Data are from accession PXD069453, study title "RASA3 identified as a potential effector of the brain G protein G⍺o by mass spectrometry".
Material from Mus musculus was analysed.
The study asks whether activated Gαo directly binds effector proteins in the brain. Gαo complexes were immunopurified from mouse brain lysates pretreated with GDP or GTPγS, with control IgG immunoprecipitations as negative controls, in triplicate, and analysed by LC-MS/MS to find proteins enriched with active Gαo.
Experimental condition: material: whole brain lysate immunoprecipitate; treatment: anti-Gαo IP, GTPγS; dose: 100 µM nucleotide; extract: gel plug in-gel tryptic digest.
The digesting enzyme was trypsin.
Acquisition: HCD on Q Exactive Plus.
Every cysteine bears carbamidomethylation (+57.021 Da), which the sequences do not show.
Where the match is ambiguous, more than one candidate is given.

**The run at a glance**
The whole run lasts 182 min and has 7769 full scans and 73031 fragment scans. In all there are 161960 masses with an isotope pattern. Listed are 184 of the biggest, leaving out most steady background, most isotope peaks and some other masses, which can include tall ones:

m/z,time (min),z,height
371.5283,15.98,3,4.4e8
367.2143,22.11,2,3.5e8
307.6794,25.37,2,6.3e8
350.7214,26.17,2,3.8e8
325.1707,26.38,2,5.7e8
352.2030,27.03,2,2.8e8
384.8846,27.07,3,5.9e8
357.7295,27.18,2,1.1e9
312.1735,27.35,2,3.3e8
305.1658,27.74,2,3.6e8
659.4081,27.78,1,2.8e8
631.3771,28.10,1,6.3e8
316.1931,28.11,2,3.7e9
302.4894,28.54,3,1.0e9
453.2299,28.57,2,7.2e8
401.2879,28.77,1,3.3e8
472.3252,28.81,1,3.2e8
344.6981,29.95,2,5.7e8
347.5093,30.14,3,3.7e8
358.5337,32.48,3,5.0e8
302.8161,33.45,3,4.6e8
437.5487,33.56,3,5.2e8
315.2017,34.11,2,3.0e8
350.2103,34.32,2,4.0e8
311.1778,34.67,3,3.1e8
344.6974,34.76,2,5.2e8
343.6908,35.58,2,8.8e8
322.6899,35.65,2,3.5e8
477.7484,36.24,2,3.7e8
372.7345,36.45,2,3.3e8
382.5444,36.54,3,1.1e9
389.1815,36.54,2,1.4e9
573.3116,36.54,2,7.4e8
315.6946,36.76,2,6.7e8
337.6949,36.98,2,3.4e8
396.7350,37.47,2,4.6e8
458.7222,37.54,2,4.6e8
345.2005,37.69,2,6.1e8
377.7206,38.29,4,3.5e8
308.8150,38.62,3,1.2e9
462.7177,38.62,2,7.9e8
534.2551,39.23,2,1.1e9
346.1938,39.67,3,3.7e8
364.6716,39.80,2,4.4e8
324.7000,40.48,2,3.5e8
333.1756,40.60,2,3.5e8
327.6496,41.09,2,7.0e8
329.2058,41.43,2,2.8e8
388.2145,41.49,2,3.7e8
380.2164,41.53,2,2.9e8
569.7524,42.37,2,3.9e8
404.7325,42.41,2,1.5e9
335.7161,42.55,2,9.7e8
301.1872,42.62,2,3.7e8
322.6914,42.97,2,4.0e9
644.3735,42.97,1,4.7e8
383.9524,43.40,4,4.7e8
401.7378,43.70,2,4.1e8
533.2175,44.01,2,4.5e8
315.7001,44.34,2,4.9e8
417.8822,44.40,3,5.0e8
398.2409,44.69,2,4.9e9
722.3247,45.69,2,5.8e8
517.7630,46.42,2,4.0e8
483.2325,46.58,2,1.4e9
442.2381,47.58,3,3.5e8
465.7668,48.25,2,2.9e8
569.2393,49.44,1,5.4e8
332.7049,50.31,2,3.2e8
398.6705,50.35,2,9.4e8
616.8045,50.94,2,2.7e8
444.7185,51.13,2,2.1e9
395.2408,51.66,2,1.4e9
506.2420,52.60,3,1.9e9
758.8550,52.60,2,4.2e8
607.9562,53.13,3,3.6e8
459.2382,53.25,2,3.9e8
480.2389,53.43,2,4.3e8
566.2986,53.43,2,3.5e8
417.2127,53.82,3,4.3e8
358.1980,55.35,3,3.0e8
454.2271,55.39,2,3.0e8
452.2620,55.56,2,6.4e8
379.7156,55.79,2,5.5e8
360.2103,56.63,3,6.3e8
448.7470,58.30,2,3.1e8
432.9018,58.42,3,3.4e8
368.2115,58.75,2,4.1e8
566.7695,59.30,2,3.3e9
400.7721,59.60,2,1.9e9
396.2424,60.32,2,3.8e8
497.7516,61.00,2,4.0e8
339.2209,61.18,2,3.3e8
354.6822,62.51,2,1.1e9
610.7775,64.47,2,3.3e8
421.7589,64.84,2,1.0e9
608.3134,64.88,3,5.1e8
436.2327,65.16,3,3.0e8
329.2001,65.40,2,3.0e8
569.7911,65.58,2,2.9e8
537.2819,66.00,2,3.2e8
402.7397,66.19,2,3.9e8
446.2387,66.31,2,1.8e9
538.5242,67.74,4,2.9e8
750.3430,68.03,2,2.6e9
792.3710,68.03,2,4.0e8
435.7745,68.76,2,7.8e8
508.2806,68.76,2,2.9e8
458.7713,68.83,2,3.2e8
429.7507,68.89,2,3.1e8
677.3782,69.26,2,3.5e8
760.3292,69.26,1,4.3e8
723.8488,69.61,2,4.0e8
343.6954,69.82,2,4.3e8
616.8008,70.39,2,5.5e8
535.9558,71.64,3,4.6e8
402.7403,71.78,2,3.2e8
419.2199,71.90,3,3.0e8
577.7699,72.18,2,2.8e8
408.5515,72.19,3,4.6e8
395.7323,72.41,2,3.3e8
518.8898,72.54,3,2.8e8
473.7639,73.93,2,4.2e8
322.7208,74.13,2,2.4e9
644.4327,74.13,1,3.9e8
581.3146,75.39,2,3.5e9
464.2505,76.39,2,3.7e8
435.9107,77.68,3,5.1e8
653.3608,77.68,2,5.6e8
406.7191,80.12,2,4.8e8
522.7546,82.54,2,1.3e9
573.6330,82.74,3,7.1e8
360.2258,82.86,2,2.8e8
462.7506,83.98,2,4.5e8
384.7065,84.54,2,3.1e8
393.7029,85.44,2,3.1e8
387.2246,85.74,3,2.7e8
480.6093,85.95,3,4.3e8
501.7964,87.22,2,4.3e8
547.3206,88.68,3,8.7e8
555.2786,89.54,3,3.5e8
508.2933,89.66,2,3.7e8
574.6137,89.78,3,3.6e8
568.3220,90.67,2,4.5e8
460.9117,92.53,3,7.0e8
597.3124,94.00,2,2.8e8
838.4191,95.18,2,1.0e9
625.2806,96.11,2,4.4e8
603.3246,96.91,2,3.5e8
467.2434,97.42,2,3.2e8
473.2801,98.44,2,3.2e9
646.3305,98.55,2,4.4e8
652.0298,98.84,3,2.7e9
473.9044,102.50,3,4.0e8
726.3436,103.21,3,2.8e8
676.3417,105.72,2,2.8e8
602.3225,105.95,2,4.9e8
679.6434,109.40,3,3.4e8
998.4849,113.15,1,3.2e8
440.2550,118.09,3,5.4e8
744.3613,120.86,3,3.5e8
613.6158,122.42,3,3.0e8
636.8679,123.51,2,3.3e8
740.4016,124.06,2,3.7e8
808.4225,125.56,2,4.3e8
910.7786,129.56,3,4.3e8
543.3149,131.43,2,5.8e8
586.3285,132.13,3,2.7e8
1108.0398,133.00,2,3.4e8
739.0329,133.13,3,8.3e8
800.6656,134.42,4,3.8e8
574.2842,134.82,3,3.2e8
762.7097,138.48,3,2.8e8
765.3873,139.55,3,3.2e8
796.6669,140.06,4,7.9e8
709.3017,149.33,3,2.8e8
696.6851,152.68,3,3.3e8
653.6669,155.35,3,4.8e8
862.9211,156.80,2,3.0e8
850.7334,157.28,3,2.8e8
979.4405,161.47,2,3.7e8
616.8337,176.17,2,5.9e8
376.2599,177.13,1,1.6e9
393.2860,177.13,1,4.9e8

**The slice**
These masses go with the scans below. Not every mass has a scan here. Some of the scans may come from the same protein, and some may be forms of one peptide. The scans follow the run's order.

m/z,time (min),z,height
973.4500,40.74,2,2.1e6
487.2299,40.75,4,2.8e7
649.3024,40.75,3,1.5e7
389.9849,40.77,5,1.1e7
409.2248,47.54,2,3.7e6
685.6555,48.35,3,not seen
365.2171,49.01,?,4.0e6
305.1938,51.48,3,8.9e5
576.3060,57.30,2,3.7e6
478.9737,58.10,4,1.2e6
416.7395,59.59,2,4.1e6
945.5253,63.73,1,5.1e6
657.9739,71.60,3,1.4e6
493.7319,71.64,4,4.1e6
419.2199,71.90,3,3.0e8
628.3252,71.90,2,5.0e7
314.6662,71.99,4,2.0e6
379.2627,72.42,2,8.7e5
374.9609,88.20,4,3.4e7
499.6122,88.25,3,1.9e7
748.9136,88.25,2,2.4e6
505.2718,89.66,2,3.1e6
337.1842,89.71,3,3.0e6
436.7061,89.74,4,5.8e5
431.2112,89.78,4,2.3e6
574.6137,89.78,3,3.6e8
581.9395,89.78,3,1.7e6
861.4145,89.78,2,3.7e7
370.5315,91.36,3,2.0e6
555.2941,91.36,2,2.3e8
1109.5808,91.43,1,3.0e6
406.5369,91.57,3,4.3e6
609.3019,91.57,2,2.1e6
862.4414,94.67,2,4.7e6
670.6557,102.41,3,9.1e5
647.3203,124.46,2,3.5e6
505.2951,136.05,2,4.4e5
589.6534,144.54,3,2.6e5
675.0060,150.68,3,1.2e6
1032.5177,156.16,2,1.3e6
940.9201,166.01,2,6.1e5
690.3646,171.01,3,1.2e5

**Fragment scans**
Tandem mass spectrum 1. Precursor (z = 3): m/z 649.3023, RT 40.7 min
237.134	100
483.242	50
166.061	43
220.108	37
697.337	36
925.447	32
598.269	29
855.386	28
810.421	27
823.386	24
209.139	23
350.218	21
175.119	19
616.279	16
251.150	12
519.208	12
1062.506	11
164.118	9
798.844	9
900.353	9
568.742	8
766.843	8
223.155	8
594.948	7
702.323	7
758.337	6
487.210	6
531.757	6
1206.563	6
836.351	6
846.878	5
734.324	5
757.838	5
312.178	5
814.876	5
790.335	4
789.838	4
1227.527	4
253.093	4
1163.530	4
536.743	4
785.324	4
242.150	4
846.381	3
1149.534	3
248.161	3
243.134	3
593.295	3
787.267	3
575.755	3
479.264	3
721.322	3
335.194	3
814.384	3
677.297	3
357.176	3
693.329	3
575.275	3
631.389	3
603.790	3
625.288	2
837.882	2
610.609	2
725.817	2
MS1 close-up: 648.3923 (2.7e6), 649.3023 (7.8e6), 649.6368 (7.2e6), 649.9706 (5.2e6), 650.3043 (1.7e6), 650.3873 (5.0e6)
Interpretation: VHLENM(+15.99)GSHDIVDGNHR
Conf.: high, 99%
Also possible: none
Source protein: Spectrin beta chain, non-erythrocytic 1 (Sptbn1, Q62261) (or a close relative)
Peak identities:
y1: 175.119
a2: 209.139
internal HL-CO: 223.155
b2: 237.134
internal LE: 243.134
internal HL: 251.150
internal HD: 253.093
y2: 312.178
b3: 350.218
internal LEN: 357.176
b4: 479.264
y4: 483.242
y9++: 531.757
b10++: 568.742
y10++: 575.275
y5: 598.269
y11++: 603.790
b11-H2O++: 616.279
b11++: 625.288
y12++: 677.297
y6: 697.337
y13-CH4SO++: 702.323
y13++: 734.324
y14-CH4SO++: 766.843
y14-H2O++: 789.838
y14-NH3++: 790.335
y14++: 798.844
y7: 810.421
y15-CH4SO++: 823.386
y15-H2O++: 846.381
y15-NH3++: 846.878
y15++: 855.386
y8: 925.447
y9: 1062.506
y10: 1149.534
y11: 1206.563

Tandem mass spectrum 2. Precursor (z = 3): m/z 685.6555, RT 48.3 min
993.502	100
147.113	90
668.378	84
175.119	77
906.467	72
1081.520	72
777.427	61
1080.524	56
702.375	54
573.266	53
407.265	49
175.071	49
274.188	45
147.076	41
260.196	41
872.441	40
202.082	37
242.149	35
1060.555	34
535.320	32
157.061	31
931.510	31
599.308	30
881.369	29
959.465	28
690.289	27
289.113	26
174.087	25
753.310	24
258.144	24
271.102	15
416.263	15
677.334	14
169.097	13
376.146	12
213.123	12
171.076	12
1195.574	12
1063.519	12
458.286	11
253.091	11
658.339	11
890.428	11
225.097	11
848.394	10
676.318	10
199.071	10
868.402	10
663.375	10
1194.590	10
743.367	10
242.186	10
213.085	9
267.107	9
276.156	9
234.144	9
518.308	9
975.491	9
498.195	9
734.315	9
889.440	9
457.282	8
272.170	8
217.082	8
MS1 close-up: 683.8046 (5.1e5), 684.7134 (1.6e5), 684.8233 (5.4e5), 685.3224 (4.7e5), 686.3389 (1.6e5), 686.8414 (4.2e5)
Interpretation: no peptide assigned
Seems to contain ions of: SSNSSENQQFLK (2+), giving y1 147.113, b2 175.071, y2 260.196, b3 289.113, b4 376.146, y3 407.265, y4 535.320, y6 777.427, y7 906.467, y8 993.502

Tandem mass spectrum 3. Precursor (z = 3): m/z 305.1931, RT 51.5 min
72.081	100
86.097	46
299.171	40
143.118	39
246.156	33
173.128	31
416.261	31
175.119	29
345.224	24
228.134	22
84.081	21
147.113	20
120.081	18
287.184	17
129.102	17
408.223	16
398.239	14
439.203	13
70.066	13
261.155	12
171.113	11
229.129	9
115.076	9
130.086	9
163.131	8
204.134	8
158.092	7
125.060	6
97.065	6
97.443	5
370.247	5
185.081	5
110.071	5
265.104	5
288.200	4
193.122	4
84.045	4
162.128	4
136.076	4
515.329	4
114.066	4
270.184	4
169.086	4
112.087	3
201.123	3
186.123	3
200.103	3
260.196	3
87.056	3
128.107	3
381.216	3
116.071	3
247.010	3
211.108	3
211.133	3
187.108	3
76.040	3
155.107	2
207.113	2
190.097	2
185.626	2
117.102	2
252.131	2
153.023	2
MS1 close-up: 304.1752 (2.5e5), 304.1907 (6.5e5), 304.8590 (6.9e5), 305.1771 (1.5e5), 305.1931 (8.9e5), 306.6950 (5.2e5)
Interpretation: VQAVVAVAR selected as M+1
Conf.: high, 99%
Also possible: none
Source protein: Spectrin beta chain, non-erythrocytic 1 (Sptbn1, Q62261)
Peak identities:
imm V: 72.081
imm Q-NH3: 84.045
imm R-NH3: 112.087
internal AV-CO: 143.118
y1-NH3: 158.092
internal AV: 171.113
y1: 175.119
internal QA: 200.103
b2-NH3: 211.108
b2: 228.134
y2-NH3: 229.129
y2: 246.156
b3: 299.171
y3: 345.224
a4: 370.247
b4-NH3: 381.216
b4: 398.239
y4: 416.261
y5: 515.329

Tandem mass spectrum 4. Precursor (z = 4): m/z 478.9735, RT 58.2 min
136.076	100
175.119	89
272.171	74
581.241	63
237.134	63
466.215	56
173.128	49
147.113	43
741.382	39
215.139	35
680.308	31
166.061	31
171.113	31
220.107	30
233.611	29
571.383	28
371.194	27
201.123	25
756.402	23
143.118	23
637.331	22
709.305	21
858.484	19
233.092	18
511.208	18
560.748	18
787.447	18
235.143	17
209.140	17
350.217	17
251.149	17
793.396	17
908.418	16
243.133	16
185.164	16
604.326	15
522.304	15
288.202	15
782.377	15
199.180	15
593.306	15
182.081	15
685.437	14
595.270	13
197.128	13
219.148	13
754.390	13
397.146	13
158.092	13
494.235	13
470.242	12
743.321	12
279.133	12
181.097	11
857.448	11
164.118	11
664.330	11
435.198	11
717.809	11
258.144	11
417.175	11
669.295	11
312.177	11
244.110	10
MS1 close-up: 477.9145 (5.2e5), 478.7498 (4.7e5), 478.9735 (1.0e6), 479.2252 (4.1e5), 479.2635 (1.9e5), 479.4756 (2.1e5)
Relative to scan 1, the neutral mass is about 33.02 Da lighter. The peaks in common include scan 1's b2, b3, y1 and y2. Shifted by that mass, divided by the ion's charge: scan 1's y13++ to 717.809.
Interpretation: VHLENMGSHDIVDGN(-17.03)HR
Conf.: medium, 75%
Also possible: none
Source protein: Spectrin beta chain, non-erythrocytic 1 (Sptbn1, Q62261) (or a close relative), if the peptide is right
Peak identities:
y1-NH3: 158.092
y1: 175.119
a2: 209.140
y4++: 233.611
b2: 237.134
y2: 312.177
b3: 350.217
internal GSHD: 397.146
y4: 466.215
internal HLEN: 494.235
b10++: 560.748
y5: 581.241
b5: 593.306
y11++: 595.270
y6: 680.308
y13-NH3++: 709.305
y13++: 717.809
y7: 793.396
y8: 908.418

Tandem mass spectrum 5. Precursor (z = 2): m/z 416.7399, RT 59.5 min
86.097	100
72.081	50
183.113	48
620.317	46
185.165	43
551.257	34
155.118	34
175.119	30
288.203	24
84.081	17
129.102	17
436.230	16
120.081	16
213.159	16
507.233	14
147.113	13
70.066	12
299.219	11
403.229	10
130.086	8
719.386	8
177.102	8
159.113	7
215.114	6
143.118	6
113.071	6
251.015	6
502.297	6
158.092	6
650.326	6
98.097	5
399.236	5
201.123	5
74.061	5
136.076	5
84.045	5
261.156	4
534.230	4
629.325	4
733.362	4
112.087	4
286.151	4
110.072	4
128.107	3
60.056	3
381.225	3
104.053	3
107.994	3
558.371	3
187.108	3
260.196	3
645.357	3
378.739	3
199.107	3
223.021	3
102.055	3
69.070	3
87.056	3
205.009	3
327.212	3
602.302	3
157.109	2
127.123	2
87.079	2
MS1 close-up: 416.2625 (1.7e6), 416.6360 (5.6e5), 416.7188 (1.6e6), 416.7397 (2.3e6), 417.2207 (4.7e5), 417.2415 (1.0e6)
Interpretation: IVLSNMR
Conf.: fairly high, 95%
Also possible: none
Source protein: IQ motif and SEC7 domain-containing protein 1 (Iqsec1, Q8R0S2)
Peak identities:
imm V: 72.081
imm L/I: 86.097
imm N: 87.056
imm M: 104.053
imm R-NH3: 112.087
y1-H2O: 157.109
y1-NH3: 158.092
y1: 175.119
internal LS-H2O: 183.113
a2: 185.165
internal LS: 201.123
b2: 213.159
y4: 507.233
y5-H2O: 602.302
y5: 620.317
y6: 719.386

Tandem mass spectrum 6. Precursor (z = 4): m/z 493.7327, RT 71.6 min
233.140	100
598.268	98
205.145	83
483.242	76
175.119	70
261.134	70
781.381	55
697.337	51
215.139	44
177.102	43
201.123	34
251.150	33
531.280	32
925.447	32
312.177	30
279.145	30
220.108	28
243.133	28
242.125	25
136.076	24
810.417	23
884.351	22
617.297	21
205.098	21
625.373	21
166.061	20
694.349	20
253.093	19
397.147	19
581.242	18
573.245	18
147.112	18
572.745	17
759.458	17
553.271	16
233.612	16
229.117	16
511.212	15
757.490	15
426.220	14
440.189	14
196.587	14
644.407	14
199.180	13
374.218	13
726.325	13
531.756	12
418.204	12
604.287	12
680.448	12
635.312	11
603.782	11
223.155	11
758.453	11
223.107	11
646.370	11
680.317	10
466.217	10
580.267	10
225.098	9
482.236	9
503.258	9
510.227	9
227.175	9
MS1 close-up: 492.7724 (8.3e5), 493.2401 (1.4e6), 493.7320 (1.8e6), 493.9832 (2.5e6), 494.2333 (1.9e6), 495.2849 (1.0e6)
Against scan 1, this peptide measures about 26.02 Da heavier. Shared peaks include scan 1's y2, y4, y5, y6, y7, y8, y9++ and y11++.
Interpretation: (+42.01)-VHLENMGSHDIVDGNHR
Conf.: fairly high, 85%
Also possible: none
Source protein: Spectrin beta chain, non-erythrocytic 1 (Sptbn1, Q62261) (or a close relative)
Peak identities:
y1: 175.119
internal DI-CO: 201.123
y3-NH3++: 205.098
internal LE-CO: 215.139
internal SH: 225.098
internal DI: 229.117
y4-NH3++: 233.612
y4++: 242.125
internal LE: 243.133
a2: 251.150
internal HD: 253.093
b2: 279.145
y2: 312.177
b3-H2O: 374.218
internal GSHD: 397.147
y3: 426.220
y4-NH3: 466.217
y4: 483.242
b4-H2O: 503.258
y9++: 531.756
b10-H2O++: 572.745
b10-H2O++ 13C: 573.245
y5-NH3: 581.242
y5: 598.268
y11++: 603.782
y11++ 13C: 604.287
b5-H2O: 617.297
b5: 635.312
y6: 697.337
y13++: 726.325
y7: 810.417
y8: 925.447

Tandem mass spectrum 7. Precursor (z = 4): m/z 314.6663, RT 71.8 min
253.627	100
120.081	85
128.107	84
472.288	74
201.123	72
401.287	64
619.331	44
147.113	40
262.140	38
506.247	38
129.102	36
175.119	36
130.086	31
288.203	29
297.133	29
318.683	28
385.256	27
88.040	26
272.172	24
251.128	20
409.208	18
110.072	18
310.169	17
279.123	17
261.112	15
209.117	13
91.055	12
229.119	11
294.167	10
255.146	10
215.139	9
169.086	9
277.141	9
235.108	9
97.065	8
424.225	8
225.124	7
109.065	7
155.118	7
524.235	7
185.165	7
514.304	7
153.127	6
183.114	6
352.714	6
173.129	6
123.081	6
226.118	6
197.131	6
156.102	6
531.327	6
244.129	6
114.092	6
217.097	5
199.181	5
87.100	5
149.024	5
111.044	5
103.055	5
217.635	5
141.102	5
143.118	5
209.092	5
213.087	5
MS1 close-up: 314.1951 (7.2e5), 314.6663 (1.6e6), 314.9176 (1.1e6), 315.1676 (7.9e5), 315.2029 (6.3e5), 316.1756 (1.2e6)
Interpretation: HRPDLIDFDK
Conf.: high, 99%
Also possible: none
Source protein: Spectrin beta chain, non-erythrocytic 1 (Sptbn1, Q62261) (or a close relative)
Peak identities:
imm D: 88.040
imm H: 110.072
imm F: 120.081
y1-H2O: 129.102
y1-NH3: 130.086
y1: 147.113
y2-H2O: 244.129
b4++: 253.627
y2: 262.140
b2-NH3: 277.141
b2: 294.167
b5++: 310.169
y3: 409.208
b7++: 424.225
b4: 506.247
y4: 524.235
b5: 619.331

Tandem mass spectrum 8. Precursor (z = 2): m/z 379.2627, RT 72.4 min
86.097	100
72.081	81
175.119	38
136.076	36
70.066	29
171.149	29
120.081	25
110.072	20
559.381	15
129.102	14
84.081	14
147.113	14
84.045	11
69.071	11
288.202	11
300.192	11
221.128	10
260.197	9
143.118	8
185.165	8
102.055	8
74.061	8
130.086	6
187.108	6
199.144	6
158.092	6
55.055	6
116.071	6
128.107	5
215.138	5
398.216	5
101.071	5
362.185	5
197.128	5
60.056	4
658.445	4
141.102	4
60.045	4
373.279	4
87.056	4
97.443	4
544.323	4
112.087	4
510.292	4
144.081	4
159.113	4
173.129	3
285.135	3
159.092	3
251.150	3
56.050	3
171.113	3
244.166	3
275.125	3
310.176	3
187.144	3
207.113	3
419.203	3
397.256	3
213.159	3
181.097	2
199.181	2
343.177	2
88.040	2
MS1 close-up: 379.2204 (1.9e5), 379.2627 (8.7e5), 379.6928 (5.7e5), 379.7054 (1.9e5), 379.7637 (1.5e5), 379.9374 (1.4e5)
Interpretation: VVSVLIK
Conf.: fairly high, 95%
Also possible: none
Source protein: Protein MON2 homolog (Mon2, Q80TL7)
Peak identities:
imm S: 60.045
imm V: 72.081
imm K-NH3: 84.081
imm L/I: 86.097
y1-H2O: 129.102
y1-NH3: 130.086
y1: 147.113
a2: 171.149
b2: 199.144
y2: 260.197
internal SVL: 300.192
y3: 373.279
y5: 559.381
y6: 658.445

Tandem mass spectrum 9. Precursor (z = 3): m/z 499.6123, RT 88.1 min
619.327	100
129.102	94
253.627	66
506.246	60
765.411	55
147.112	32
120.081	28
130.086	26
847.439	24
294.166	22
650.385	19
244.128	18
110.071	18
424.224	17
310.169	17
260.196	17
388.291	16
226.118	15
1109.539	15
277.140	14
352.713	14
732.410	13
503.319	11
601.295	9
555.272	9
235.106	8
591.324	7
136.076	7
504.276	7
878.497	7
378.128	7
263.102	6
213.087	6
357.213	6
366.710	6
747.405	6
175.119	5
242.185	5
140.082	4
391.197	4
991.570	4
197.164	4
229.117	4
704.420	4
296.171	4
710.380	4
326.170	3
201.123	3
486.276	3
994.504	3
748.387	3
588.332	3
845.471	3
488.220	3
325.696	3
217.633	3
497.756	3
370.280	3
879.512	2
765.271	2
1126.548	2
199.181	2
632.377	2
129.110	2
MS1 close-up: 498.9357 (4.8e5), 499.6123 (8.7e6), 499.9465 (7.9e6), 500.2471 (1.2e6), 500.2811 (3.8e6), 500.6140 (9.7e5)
Relative to scan 7, the neutral mass is about 241.18 Da heavier. The peaks in common include that scan's b2, b4, b4++, b5, b5++, b7++ and y1. Moved by the same mass: scan 7's y2 to 503.319 (y4 here), y3 to 650.385 (y5 here), y4 to 765.411 (y6 here).
Interpretation: HRPDLIDFDKLK
Conf.: high, 99%
Also possible: none
Source protein: Spectrin beta chain, non-erythrocytic 1 (Sptbn1, Q62261) (or a close relative)
Peak identities:
imm H: 110.071
imm F: 120.081
y1-H2O: 129.102
y1-NH3: 130.086
y1: 147.112
internal DL-CO: 201.123
internal PD: 213.087
internal DL: 229.117
internal DF-CO: 235.106
y2-H2O: 242.185
internal DK: 244.128
b4++: 253.627
y2: 260.196
internal DF: 263.102
b2-NH3: 277.140
b2: 294.166
b5++: 310.169
y5++: 325.696
internal PDL: 326.170
internal DKL: 357.213
b6++: 366.710
y3-H2O: 370.280
internal DFD: 378.128
y3: 388.291
internal FDK: 391.197
b7++: 424.224
b8++: 497.756
y4: 503.319
b4: 506.246
b9++: 555.272
b5: 619.327
y5-H2O: 632.377
y5: 650.385
a6: 704.420
b6: 732.410
y6-H2O: 747.405
y6-NH3: 748.387
y6: 765.411
b7: 847.439
y7: 878.497
b8: 994.504
b9: 1109.539

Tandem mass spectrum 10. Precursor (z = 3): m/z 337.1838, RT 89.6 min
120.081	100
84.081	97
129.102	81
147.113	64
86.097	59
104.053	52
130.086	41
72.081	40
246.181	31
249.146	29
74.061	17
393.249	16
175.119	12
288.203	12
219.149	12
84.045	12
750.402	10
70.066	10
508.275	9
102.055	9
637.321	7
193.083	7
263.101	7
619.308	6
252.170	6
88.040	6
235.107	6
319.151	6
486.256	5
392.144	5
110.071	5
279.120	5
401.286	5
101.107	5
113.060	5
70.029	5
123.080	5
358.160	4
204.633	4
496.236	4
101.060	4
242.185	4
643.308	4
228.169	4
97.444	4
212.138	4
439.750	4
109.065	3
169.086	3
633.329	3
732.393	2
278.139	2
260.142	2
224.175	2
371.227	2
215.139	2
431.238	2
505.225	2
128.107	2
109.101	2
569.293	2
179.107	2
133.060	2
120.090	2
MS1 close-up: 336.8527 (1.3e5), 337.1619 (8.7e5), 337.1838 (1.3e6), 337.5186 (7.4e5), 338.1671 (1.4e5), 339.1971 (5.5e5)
Interpretation: MKLEDFVK
Conf.: high, 99%
Also possible: none
Source protein: IQ motif and SEC7 domain-containing protein 1 (Iqsec1, Q8R0S2)
Peak identities:
imm V: 72.081
y1++: 74.061
imm E-H2O: 84.045
imm K-NH3: 84.081
imm L/I: 86.097
imm D: 88.040
imm K: 101.107
imm E: 102.055
imm M: 104.053
imm F: 120.081
y1-H2O: 129.102
y1-NH3: 130.086
y1: 147.113
y2-H2O: 228.169
internal DF-CO: 235.107
internal KL: 242.185
y2: 246.181
b2: 260.142
internal DF: 263.101
internal LED: 358.160
internal KLE: 371.227
internal EDF: 392.144
y3: 393.249
y7-NH3++: 431.238
y7++: 439.750
internal KLED: 486.256
internal LEDF: 505.225
y4: 508.275
y5-H2O: 619.308
y5: 637.321
y6-H2O: 732.393
y6: 750.402

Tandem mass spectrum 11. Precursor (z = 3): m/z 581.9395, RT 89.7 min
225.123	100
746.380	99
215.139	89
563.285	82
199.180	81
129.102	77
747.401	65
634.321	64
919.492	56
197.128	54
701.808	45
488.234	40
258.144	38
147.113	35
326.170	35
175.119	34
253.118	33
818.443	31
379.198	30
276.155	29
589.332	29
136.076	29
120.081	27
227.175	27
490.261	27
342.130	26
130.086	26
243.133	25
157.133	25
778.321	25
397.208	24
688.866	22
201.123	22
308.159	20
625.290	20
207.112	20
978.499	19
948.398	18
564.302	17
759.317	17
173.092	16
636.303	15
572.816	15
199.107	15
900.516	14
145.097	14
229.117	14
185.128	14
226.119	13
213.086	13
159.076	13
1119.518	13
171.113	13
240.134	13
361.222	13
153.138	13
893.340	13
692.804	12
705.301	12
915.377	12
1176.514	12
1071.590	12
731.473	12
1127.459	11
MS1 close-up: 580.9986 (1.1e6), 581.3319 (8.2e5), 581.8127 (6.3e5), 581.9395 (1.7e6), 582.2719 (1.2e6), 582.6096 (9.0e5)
Interpretation: LLDPEDISVDHPDEK with a sodium ion in place of a proton (+21.982 Da); the site is not settled
Conf.: fairly high, 90%
Also possible: none
Source protein: Spectrin beta chain, non-erythrocytic 1 (Sptbn1, Q62261)
Peak identities:
y1-H2O: 129.102
y1-NH3: 130.086
y1: 147.113
a2: 199.180
b2: 227.175
y2-H2O: 258.144
y2: 276.155
internal LDP: 326.170
internal DPE: 342.130
y4: 488.234
y5: 625.290
y12-H2O++: 692.804
y12++: 701.808
b6: 705.301
y13++: 759.317
b10: 1119.518
y10: 1176.514

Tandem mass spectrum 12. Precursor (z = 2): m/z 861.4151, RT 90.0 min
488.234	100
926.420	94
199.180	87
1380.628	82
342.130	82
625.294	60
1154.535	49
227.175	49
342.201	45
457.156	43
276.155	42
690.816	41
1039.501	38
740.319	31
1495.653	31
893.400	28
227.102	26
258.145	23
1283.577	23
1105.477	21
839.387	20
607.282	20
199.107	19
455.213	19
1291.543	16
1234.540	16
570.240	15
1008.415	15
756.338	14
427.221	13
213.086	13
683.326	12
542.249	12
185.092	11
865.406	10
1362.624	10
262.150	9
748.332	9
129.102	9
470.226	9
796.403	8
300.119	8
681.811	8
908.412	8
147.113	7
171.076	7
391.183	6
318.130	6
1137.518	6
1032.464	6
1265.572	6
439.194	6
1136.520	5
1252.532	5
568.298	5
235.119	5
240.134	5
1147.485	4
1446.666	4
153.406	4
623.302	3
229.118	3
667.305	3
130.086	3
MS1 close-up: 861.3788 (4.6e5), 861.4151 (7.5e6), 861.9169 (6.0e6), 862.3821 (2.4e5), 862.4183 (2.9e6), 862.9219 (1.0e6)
Relative to scan 11, the neutral mass is about 21.98 Da lighter. Shared peaks include scan 11's b2, y1, y2, y4 and y5. Moved by the same mass, divided by the ion's charge: that scan's b6 to 683.326, y10 to 1154.535, y12++ to 690.816, y13++ to 748.332.
Interpretation: LLDPEDISVDHPDEK
Conf.: high, 99%
Also possible: none
Source protein: Spectrin beta chain, non-erythrocytic 1 (Sptbn1, Q62261)
Peak identities:
y1-H2O: 129.102
y1-NH3: 130.086
y1: 147.113
internal DP-CO: 185.092
internal PE-CO: 199.107
a2: 199.180
internal DP: 213.086
internal PE: 227.102
b2: 227.175
internal LD: 229.118
internal HP: 235.119
y2-H2O: 258.145
y2: 276.155
internal DPE: 342.130
b3: 342.201
y3: 391.183
internal SVDH: 439.194
internal LDPE: 455.213
internal DPED: 457.156
y4-H2O: 470.226
y4: 488.234
internal PEDIS: 542.249
b5: 568.298
y5-H2O: 607.282
y5: 625.294
y12-H2O++: 681.811
b6: 683.326
y12++: 690.816
y6: 740.319
y13++: 748.332
b7: 796.403
y7: 839.387
y8-H2O: 908.412
y8: 926.420
y9: 1039.501
y10-H2O: 1136.520
y10-NH3: 1137.518
y10: 1154.535
y11-H2O: 1265.572
y11: 1283.577
y12-H2O: 1362.624
y12: 1380.628
b13: 1446.666
y13: 1495.653
Likely co-fragmented peptide: STELGSDYYELSDSR (2+), giving y2 262.150, b3 318.130, y8 1032.464, y9 1147.485, y11 1291.543

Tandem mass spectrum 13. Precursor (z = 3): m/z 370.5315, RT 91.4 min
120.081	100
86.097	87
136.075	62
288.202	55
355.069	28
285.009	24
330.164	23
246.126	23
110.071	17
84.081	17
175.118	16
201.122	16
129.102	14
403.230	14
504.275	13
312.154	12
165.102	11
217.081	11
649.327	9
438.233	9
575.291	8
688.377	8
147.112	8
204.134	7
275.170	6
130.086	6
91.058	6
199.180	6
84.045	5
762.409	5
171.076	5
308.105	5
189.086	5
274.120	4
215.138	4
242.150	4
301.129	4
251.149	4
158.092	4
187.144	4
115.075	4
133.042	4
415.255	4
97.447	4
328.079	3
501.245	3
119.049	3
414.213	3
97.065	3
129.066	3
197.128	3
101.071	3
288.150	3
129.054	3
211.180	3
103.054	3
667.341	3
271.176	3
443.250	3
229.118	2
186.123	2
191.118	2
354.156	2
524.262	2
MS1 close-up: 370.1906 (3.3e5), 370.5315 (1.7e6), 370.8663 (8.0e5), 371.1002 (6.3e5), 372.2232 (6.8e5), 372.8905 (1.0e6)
Interpretation: ITDLYTDLR
Conf.: high, 99%
Also possible: none
Source protein: Spectrin beta chain, non-erythrocytic 1 (Sptbn1, Q62261)
Peak identities:
imm L/I: 86.097
imm Y: 136.075
y1-NH3: 158.092
y1: 175.118
a2: 187.144
internal TD-CO: 189.086
b2-H2O: 197.128
internal DL-CO: 201.122
b2: 215.138
internal TD: 217.081
internal DL: 229.118
y2-NH3: 271.176
y2: 288.202
b3-H2O: 312.154
b3: 330.164
y3: 403.230
a4: 415.255
b4: 443.250
y4: 504.275
y5-H2O: 649.327
y5: 667.341
y6-H2O: 762.409

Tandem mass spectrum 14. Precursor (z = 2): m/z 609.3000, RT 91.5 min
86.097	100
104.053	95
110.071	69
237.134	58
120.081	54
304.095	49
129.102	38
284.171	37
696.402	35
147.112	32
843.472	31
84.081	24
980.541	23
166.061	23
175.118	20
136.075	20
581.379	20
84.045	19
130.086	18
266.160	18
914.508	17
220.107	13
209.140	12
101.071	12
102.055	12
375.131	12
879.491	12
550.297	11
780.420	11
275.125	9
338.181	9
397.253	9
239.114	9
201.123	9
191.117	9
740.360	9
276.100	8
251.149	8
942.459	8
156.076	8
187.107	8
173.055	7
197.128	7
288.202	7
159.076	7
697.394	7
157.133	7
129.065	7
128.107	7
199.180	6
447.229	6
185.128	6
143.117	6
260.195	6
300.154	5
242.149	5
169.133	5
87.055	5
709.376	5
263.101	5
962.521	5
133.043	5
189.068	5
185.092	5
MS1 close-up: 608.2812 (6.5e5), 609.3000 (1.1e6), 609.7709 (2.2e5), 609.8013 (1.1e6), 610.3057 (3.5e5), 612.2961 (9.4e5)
Interpretation: DGMAFN(+0.98)ALIHK
Conf.: high, 99%
Also possible: none
Source protein: Spectrin beta chain, non-erythrocytic 1 (Sptbn1, Q62261)
Peak identities:
imm K-NH3: 84.081
imm L/I: 86.097
imm M: 104.053
imm H: 110.071
imm F: 120.081
y1-H2O: 129.102
y1-NH3: 130.086
y1: 147.112
internal AL-CO: 157.133
b2: 173.055
internal AL: 185.128
internal GM: 189.068
internal IH: 251.149
internal FN(+0.98): 263.101
y2-H2O: 266.160
a3: 276.100
y2: 284.171
internal N(+0.98)AL: 300.154
b3: 304.095
b4: 375.131
y3: 397.253
y5: 581.379
y6: 696.402
y7: 843.472
y8: 914.508

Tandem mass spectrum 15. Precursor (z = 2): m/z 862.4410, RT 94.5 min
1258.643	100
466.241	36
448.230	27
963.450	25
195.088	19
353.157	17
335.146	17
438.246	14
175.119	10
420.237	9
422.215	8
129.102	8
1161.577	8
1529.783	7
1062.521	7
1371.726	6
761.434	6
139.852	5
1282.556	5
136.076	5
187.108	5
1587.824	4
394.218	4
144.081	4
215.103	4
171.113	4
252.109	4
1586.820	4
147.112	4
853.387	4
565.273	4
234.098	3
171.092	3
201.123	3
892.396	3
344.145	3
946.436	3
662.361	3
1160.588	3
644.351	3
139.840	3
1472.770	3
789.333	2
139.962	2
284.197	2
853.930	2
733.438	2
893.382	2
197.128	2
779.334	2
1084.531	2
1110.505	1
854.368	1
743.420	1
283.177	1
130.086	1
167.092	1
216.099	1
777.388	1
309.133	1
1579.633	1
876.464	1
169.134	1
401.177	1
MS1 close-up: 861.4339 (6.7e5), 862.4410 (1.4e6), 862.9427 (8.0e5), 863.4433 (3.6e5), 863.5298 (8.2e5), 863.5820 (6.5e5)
Interpretation: HGGTIPVVPTAEFQDR
Conf.: high, 99%
Also possible: none
Source protein: Glutamate dehydrogenase 1, mitochondrial (Glud1, P26443)
Peak identities:
a2: 167.092
internal PV-CO: 169.134
y1: 175.119
b2: 195.088
internal PV: 197.128
internal GGT: 216.099
b3-H2O: 234.098
b3: 252.109
b4-H2O: 335.146
b4: 353.157
y3-NH3: 401.177
a5: 438.246
b5-H2O: 448.230
b5: 466.241
y4: 565.273
b7-H2O: 644.351
b7: 662.361
a8: 733.438
b8-H2O: 743.420
b8: 761.434
precursor-NH3++: 853.930
y8: 963.450
y9: 1062.521
y11: 1258.643
y12: 1371.726
y13: 1472.770
y14: 1529.783
y15: 1586.820
y15 13C: 1587.824

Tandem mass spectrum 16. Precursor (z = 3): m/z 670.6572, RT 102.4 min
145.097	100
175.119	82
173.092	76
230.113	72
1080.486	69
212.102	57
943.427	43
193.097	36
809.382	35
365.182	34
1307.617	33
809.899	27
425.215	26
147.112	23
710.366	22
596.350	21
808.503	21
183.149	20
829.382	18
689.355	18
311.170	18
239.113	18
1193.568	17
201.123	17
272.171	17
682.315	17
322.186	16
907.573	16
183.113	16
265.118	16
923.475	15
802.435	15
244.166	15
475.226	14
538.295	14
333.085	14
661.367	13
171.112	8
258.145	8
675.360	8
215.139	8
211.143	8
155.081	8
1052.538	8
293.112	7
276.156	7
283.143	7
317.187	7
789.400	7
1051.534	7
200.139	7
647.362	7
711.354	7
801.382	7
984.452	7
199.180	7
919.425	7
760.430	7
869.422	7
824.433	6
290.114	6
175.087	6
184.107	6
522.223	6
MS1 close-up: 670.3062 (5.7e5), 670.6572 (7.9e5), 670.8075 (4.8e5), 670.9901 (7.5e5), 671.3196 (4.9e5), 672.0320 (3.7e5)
Interpretation: TAGYPNVNIHNFTTSW(+31.99)R
Conf.: fairly high, 85%
Also possible: none
Source protein: Spectrin beta chain, non-erythrocytic 1 (Sptbn1, Q62261)
Peak identities:
a2: 145.097
b2-H2O: 155.081
b2: 173.092
y1: 175.119
b3-H2O: 212.102
b3: 230.113
internal PNV: 311.170
internal PNVN: 425.215
internal PNVNI: 538.295
internal PNVNIH: 675.360
y5: 682.315
b15++: 809.382
y6: 829.382
y15++: 919.425
y7: 943.427
y8: 1080.486
y9: 1193.568
y10: 1307.617

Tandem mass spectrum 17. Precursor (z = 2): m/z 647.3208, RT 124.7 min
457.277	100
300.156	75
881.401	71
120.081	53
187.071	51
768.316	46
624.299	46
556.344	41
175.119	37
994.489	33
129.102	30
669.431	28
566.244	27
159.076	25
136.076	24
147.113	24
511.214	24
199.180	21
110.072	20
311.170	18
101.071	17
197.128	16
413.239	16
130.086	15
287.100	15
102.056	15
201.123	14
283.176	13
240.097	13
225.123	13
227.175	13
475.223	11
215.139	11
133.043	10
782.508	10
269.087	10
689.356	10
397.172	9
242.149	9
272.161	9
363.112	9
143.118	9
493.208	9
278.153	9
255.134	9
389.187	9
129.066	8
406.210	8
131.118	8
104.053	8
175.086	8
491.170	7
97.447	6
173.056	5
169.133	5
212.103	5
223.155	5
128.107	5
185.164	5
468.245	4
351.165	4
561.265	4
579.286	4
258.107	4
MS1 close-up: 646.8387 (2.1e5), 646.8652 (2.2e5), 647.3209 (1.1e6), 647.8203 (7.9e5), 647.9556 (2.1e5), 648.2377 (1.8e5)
Interpretation: DALLLW(+15.99)CQMK
Conf.: fairly high, 90%
Also possible: none
Source protein: Spectrin beta chain, non-erythrocytic 1 (Sptbn1, Q62261) (or a close relative)
Peak identities:
imm Q: 101.071
imm M: 104.053
y1-H2O: 129.102
y1-NH3: 130.086
imm C(cam): 133.043
y1: 147.113
a2: 159.076
b2: 187.071
a3: 272.161
y2: 278.153
b3: 300.156
y3-NH3: 389.187
y3: 406.210
b4: 413.239
internal W(+15.99)CQ: 491.170
y4: 566.244
y5: 768.316
y6: 881.401
y7: 994.489

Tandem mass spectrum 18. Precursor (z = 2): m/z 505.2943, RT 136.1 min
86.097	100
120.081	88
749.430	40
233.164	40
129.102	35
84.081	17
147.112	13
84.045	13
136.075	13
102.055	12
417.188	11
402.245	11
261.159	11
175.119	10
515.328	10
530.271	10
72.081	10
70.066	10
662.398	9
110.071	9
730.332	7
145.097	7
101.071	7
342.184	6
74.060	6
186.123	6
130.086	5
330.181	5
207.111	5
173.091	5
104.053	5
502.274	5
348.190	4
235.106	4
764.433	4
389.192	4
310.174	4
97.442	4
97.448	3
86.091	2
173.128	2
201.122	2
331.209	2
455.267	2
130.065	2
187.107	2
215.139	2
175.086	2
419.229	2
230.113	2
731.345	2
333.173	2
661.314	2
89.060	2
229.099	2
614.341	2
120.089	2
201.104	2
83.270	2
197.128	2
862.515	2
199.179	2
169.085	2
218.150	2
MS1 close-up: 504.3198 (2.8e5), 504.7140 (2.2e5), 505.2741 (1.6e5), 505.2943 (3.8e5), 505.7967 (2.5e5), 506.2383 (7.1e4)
Interpretation: FLSFLAVGR
Conf.: high, 99%
Also possible: none
Source protein: Amyloid beta precursor protein binding family B member 1 (Apbb1, Q9QXJ1)
Peak identities:
imm V: 72.081
imm L/I: 86.097
imm F: 120.081
internal LS-CO: 173.128
y1: 175.119
internal LS: 201.122
internal SF-CO: 207.111
a2: 233.164
internal SF: 235.106
b2: 261.159
b3-H2O: 330.181
y3: 331.209
b3: 348.190
y4: 402.245
internal SFLA: 419.229
y5: 515.328
y6: 662.398
y7: 749.430
y8: 862.515

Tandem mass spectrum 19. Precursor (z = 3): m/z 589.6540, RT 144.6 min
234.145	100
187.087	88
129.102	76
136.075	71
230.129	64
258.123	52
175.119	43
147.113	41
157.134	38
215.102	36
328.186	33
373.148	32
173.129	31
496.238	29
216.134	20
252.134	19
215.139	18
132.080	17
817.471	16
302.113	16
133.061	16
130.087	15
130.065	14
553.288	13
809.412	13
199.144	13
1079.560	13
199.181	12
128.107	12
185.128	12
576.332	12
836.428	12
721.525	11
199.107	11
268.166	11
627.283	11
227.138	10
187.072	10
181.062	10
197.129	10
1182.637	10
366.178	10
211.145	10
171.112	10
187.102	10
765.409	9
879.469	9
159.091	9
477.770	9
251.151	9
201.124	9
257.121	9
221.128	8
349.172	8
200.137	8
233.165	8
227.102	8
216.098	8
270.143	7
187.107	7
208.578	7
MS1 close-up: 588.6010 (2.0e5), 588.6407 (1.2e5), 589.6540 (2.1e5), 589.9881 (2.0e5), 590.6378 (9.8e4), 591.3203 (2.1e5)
Interpretation: AWDVLLDHIQSAALSK
Conf.: fairly high, 95%
Also possible: none
Source protein: Protein MON2 homolog (Mon2, Q80TL7)
Peak identities:
y1-H2O: 129.102
y1-NH3: 130.087
y1: 147.113
imm W: 159.091
y4-NH3++: 201.124
y2-H2O: 216.134
a2: 230.129
y2: 234.145
b2: 258.123
internal DVL: 328.186
internal LDH: 366.178
b3: 373.148
y9++: 477.770
y6: 576.332
y8: 817.471
y11: 1182.637

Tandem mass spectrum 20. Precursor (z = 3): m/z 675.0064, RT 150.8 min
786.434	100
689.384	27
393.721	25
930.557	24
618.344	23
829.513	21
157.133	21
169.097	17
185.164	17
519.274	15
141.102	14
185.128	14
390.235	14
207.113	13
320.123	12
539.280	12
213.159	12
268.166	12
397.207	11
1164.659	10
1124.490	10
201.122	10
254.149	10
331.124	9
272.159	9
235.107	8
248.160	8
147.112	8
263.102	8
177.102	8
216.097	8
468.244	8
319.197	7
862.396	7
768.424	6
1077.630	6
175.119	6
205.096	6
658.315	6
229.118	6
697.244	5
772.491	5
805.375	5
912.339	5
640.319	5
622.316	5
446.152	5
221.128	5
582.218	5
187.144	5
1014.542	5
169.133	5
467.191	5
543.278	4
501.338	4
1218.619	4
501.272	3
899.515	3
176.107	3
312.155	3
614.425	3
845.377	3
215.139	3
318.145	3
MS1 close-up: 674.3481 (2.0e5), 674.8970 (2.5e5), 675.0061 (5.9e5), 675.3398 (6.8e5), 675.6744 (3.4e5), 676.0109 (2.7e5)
Interpretation: LVSQDN(+0.98)FGFDLPAVEAATK
Conf.: fairly high, 95%
Also possible: none
Source protein: Spectrin beta chain, non-erythrocytic 1 (Sptbn1, Q62261)
Peak identities:
internal PA-CO: 141.102
y1: 147.112
internal PA: 169.097
internal FG-CO: 177.102
a2: 185.164
internal DL-CO: 201.122
internal FG: 205.096
b2: 213.159
internal SQ: 216.097
internal DL: 229.118
internal N(+0.98)F-CO: 235.107
y2: 248.160
internal N(+0.98)F: 263.102
internal PAV: 268.166
y3: 319.197
internal N(+0.98)FG: 320.123
internal SQD: 331.124
y4: 390.235
y8++: 393.721
internal DLPA: 397.207
internal SQDN(+0.98): 446.152
internal N(+0.98)FGF: 467.191
internal PAVEA: 468.244
y5-H2O: 501.272
y5: 519.274
internal PAVEAA: 539.280
b5: 543.278
y6: 618.344
y7: 689.384
y8-H2O: 768.424
y8: 786.434
b7: 805.375
b8-NH3: 845.377
b8: 862.396
y9: 899.515
y10: 1014.542
b10: 1124.490
y12: 1218.619

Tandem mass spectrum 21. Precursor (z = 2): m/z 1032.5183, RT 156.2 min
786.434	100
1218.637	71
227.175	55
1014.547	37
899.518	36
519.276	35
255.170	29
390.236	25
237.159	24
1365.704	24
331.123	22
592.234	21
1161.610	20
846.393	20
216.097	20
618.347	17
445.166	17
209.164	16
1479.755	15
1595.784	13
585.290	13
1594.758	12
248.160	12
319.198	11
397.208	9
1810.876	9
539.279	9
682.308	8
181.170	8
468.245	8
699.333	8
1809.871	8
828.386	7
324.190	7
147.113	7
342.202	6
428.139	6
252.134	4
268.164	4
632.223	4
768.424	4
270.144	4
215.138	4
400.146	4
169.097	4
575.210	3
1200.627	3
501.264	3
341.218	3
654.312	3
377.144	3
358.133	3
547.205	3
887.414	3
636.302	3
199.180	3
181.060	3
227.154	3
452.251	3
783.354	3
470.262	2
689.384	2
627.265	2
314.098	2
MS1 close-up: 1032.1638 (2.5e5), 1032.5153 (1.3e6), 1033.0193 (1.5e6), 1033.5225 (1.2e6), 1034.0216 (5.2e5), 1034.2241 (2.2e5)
Against scan 20, the neutral mass is about 41.02 Da heavier. Recurring here: scan 20's y4, y5, y6, y7, y8, y9, y10 and y12. Shifted by that mass: scan 20's b7 to 846.393.
Interpretation: (+42.01)-LVSQDNFGFDLPAVEAATK
Conf.: medium, 75%
Also possible: none
Source protein: Spectrin beta chain, non-erythrocytic 1 (Sptbn1, Q62261), if the peptide is right
Peak identities:
y1: 147.113
internal PA: 169.097
internal SQ: 216.097
a2: 227.175
b2-H2O: 237.159
y2: 248.160
b2: 255.170
internal PAV: 268.164
y3: 319.198
b3-H2O: 324.190
internal SQD: 331.123
b3: 342.202
internal QDN: 358.133
internal DNF: 377.144
y4: 390.236
internal DLPA: 397.208
internal SQDN: 445.166
b4-H2O: 452.251
internal PAVEA: 468.245
b4: 470.262
y5-H2O: 501.264
y5: 519.276
internal PAVEAA: 539.279
b5: 585.290
y6: 618.347
b6-NH3: 682.308
y7: 689.384
b6: 699.333
y8-H2O: 768.424
y8: 786.434
b7-H2O: 828.386
b7: 846.393
y9: 899.518
y10: 1014.547
y11: 1161.610
y12-H2O: 1200.627
y12: 1218.637
y13: 1365.704
y14: 1479.755
y15: 1594.758
y17: 1809.871
y17 13C: 1810.876

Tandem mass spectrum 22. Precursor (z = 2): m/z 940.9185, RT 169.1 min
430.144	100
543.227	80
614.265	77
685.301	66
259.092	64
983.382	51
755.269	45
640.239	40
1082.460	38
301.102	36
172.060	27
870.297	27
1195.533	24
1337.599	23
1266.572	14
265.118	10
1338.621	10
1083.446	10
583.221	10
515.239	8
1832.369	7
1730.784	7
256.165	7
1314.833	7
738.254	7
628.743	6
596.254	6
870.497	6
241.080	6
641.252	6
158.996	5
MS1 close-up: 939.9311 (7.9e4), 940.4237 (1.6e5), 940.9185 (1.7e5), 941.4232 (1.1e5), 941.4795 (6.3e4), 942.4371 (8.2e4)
Interpretation: (+42.01)-EEEINYDSQTMNIPR
Conf.: fairly high, 90%
Also possible: none
Source protein: POTE ankyrin domain family member 3B (Potefam3b, Q8C646)
Peak identities:
b1: 172.060
b2: 301.102
b3: 430.144
b4: 543.227
b5-NH3: 640.239

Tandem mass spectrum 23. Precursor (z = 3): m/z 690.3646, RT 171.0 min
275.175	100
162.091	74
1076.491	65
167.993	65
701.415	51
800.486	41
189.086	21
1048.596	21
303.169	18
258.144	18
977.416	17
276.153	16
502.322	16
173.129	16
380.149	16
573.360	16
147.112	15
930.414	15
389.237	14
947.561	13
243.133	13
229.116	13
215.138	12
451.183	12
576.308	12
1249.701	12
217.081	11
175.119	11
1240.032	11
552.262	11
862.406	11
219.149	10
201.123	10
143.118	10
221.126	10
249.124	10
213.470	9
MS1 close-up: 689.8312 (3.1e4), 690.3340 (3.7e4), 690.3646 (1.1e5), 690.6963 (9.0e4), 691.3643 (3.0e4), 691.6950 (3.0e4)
Interpretation: DTYALEQSLTFVQALIEK
Conf.: high, 99%
Also possible: none
Source protein: Metabotropic glutamate receptor 8 (Grm8, P47743)
Peak identities:
y1: 147.112
a2: 189.086
b2: 217.081
y2-H2O: 258.144
y2: 276.153
b3: 380.149
y3: 389.237
b4: 451.183
y4: 502.322
y5: 573.360
y6: 701.415
y7: 800.486
y8: 947.561
y9: 1048.596

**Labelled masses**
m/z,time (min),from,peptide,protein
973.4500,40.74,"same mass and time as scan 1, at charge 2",VHLENM(+15.99)GSHDIVDGNHR,Sptbn1 (or a close relative)
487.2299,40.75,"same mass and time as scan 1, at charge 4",VHLENM(+15.99)GSHDIVDGNHR,Sptbn1 (or a close relative)
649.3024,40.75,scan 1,VHLENM(+15.99)GSHDIVDGNHR,Sptbn1 (or a close relative)
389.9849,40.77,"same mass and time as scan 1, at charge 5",VHLENM(+15.99)GSHDIVDGNHR,Sptbn1 (or a close relative)
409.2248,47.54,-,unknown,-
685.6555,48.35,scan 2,unknown,-
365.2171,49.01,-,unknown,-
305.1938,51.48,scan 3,VQAVVAVAR selected as M+1,Sptbn1
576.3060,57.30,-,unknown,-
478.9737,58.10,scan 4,VHLENMGSHDIVDGN(-17.03)HR (uncertain),"Sptbn1 (or a close relative), if the peptide is right"
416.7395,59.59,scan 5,IVLSNMR,Iqsec1
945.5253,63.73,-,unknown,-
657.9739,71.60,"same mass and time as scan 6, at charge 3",(+42.01)-VHLENMGSHDIVDGNHR,Sptbn1 (or a close relative)
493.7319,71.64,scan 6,(+42.01)-VHLENMGSHDIVDGNHR,Sptbn1 (or a close relative)
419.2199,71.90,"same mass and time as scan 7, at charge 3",HRPDLIDFDK,Sptbn1 (or a close relative)
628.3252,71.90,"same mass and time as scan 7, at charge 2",HRPDLIDFDK,Sptbn1 (or a close relative)
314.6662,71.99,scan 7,HRPDLIDFDK,Sptbn1 (or a close relative)
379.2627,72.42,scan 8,VVSVLIK,Mon2
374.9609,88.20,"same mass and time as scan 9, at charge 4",HRPDLIDFDKLK,Sptbn1 (or a close relative)
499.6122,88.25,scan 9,HRPDLIDFDKLK,Sptbn1 (or a close relative)
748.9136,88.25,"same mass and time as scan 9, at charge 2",HRPDLIDFDKLK,Sptbn1 (or a close relative)
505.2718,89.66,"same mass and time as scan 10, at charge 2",MKLEDFVK,Iqsec1
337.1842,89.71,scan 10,MKLEDFVK,Iqsec1
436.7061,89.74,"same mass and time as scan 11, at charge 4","LLDPEDISVDHPDEK plus a sodium ion in place of a proton (+21.982 Da), site not determined",Sptbn1
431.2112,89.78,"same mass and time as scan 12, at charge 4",LLDPEDISVDHPDEK,Sptbn1
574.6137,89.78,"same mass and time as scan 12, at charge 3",LLDPEDISVDHPDEK,Sptbn1
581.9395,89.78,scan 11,"LLDPEDISVDHPDEK plus a sodium ion in place of a proton (+21.982 Da), site not determined",Sptbn1
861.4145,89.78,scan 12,LLDPEDISVDHPDEK,Sptbn1
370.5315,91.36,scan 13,ITDLYTDLR,Sptbn1
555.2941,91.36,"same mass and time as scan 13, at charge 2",ITDLYTDLR,Sptbn1
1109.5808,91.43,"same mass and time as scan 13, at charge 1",ITDLYTDLR,Sptbn1
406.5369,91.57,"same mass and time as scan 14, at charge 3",DGMAFN(+0.98)ALIHK,Sptbn1
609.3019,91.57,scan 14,DGMAFN(+0.98)ALIHK,Sptbn1
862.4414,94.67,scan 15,HGGTIPVVPTAEFQDR,Glud1
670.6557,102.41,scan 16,TAGYPNVNIHNFTTSW(+31.99)R,Sptbn1
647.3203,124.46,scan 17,DALLLW(+15.99)CQMK,Sptbn1 (or a close relative)
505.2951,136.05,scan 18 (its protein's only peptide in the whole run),FLSFLAVGR,Apbb1 (rests on one peptide)
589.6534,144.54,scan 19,AWDVLLDHIQSAALSK,Mon2
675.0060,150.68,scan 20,LVSQDN(+0.98)FGFDLPAVEAATK,Sptbn1
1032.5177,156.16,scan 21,(+42.01)-LVSQDNFGFDLPAVEAATK (uncertain),"Sptbn1, if the peptide is right"
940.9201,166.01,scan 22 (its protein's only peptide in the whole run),(+42.01)-EEEINYDSQTMNIPR,Potefam3b (rests on one peptide)
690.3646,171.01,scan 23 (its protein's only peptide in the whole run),DTYALEQSLTFVQALIEK,Grm8 (rests on one peptide)

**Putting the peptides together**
- Scans 1, 3, 6, 7, 9, 11, 12, 13, 14, 16, 17 and 20: 10 peptides of Spectrin beta chain, non-erythrocytic 1 (Sptbn1, Q62261). These scans cover residues 75-83, 128-144, 177-226, 250-264, 444-462 and 478-486 of its 2363 residues. 4 of the peptides could also come from a close relative. Scans 4 and 21 may belong here too.
- Scans 5 and 10: 2 peptides of IQ motif and SEC7 domain-containing protein 1 (Iqsec1, Q8R0S2). These scans cover residues 169-175 and 675-682 of its 961 residues.
- Scans 8 and 19: 2 peptides of Protein MON2 homolog (Mon2, Q80TL7). These scans cover residues 315-321 and 1140-1155 of its 1715 residues.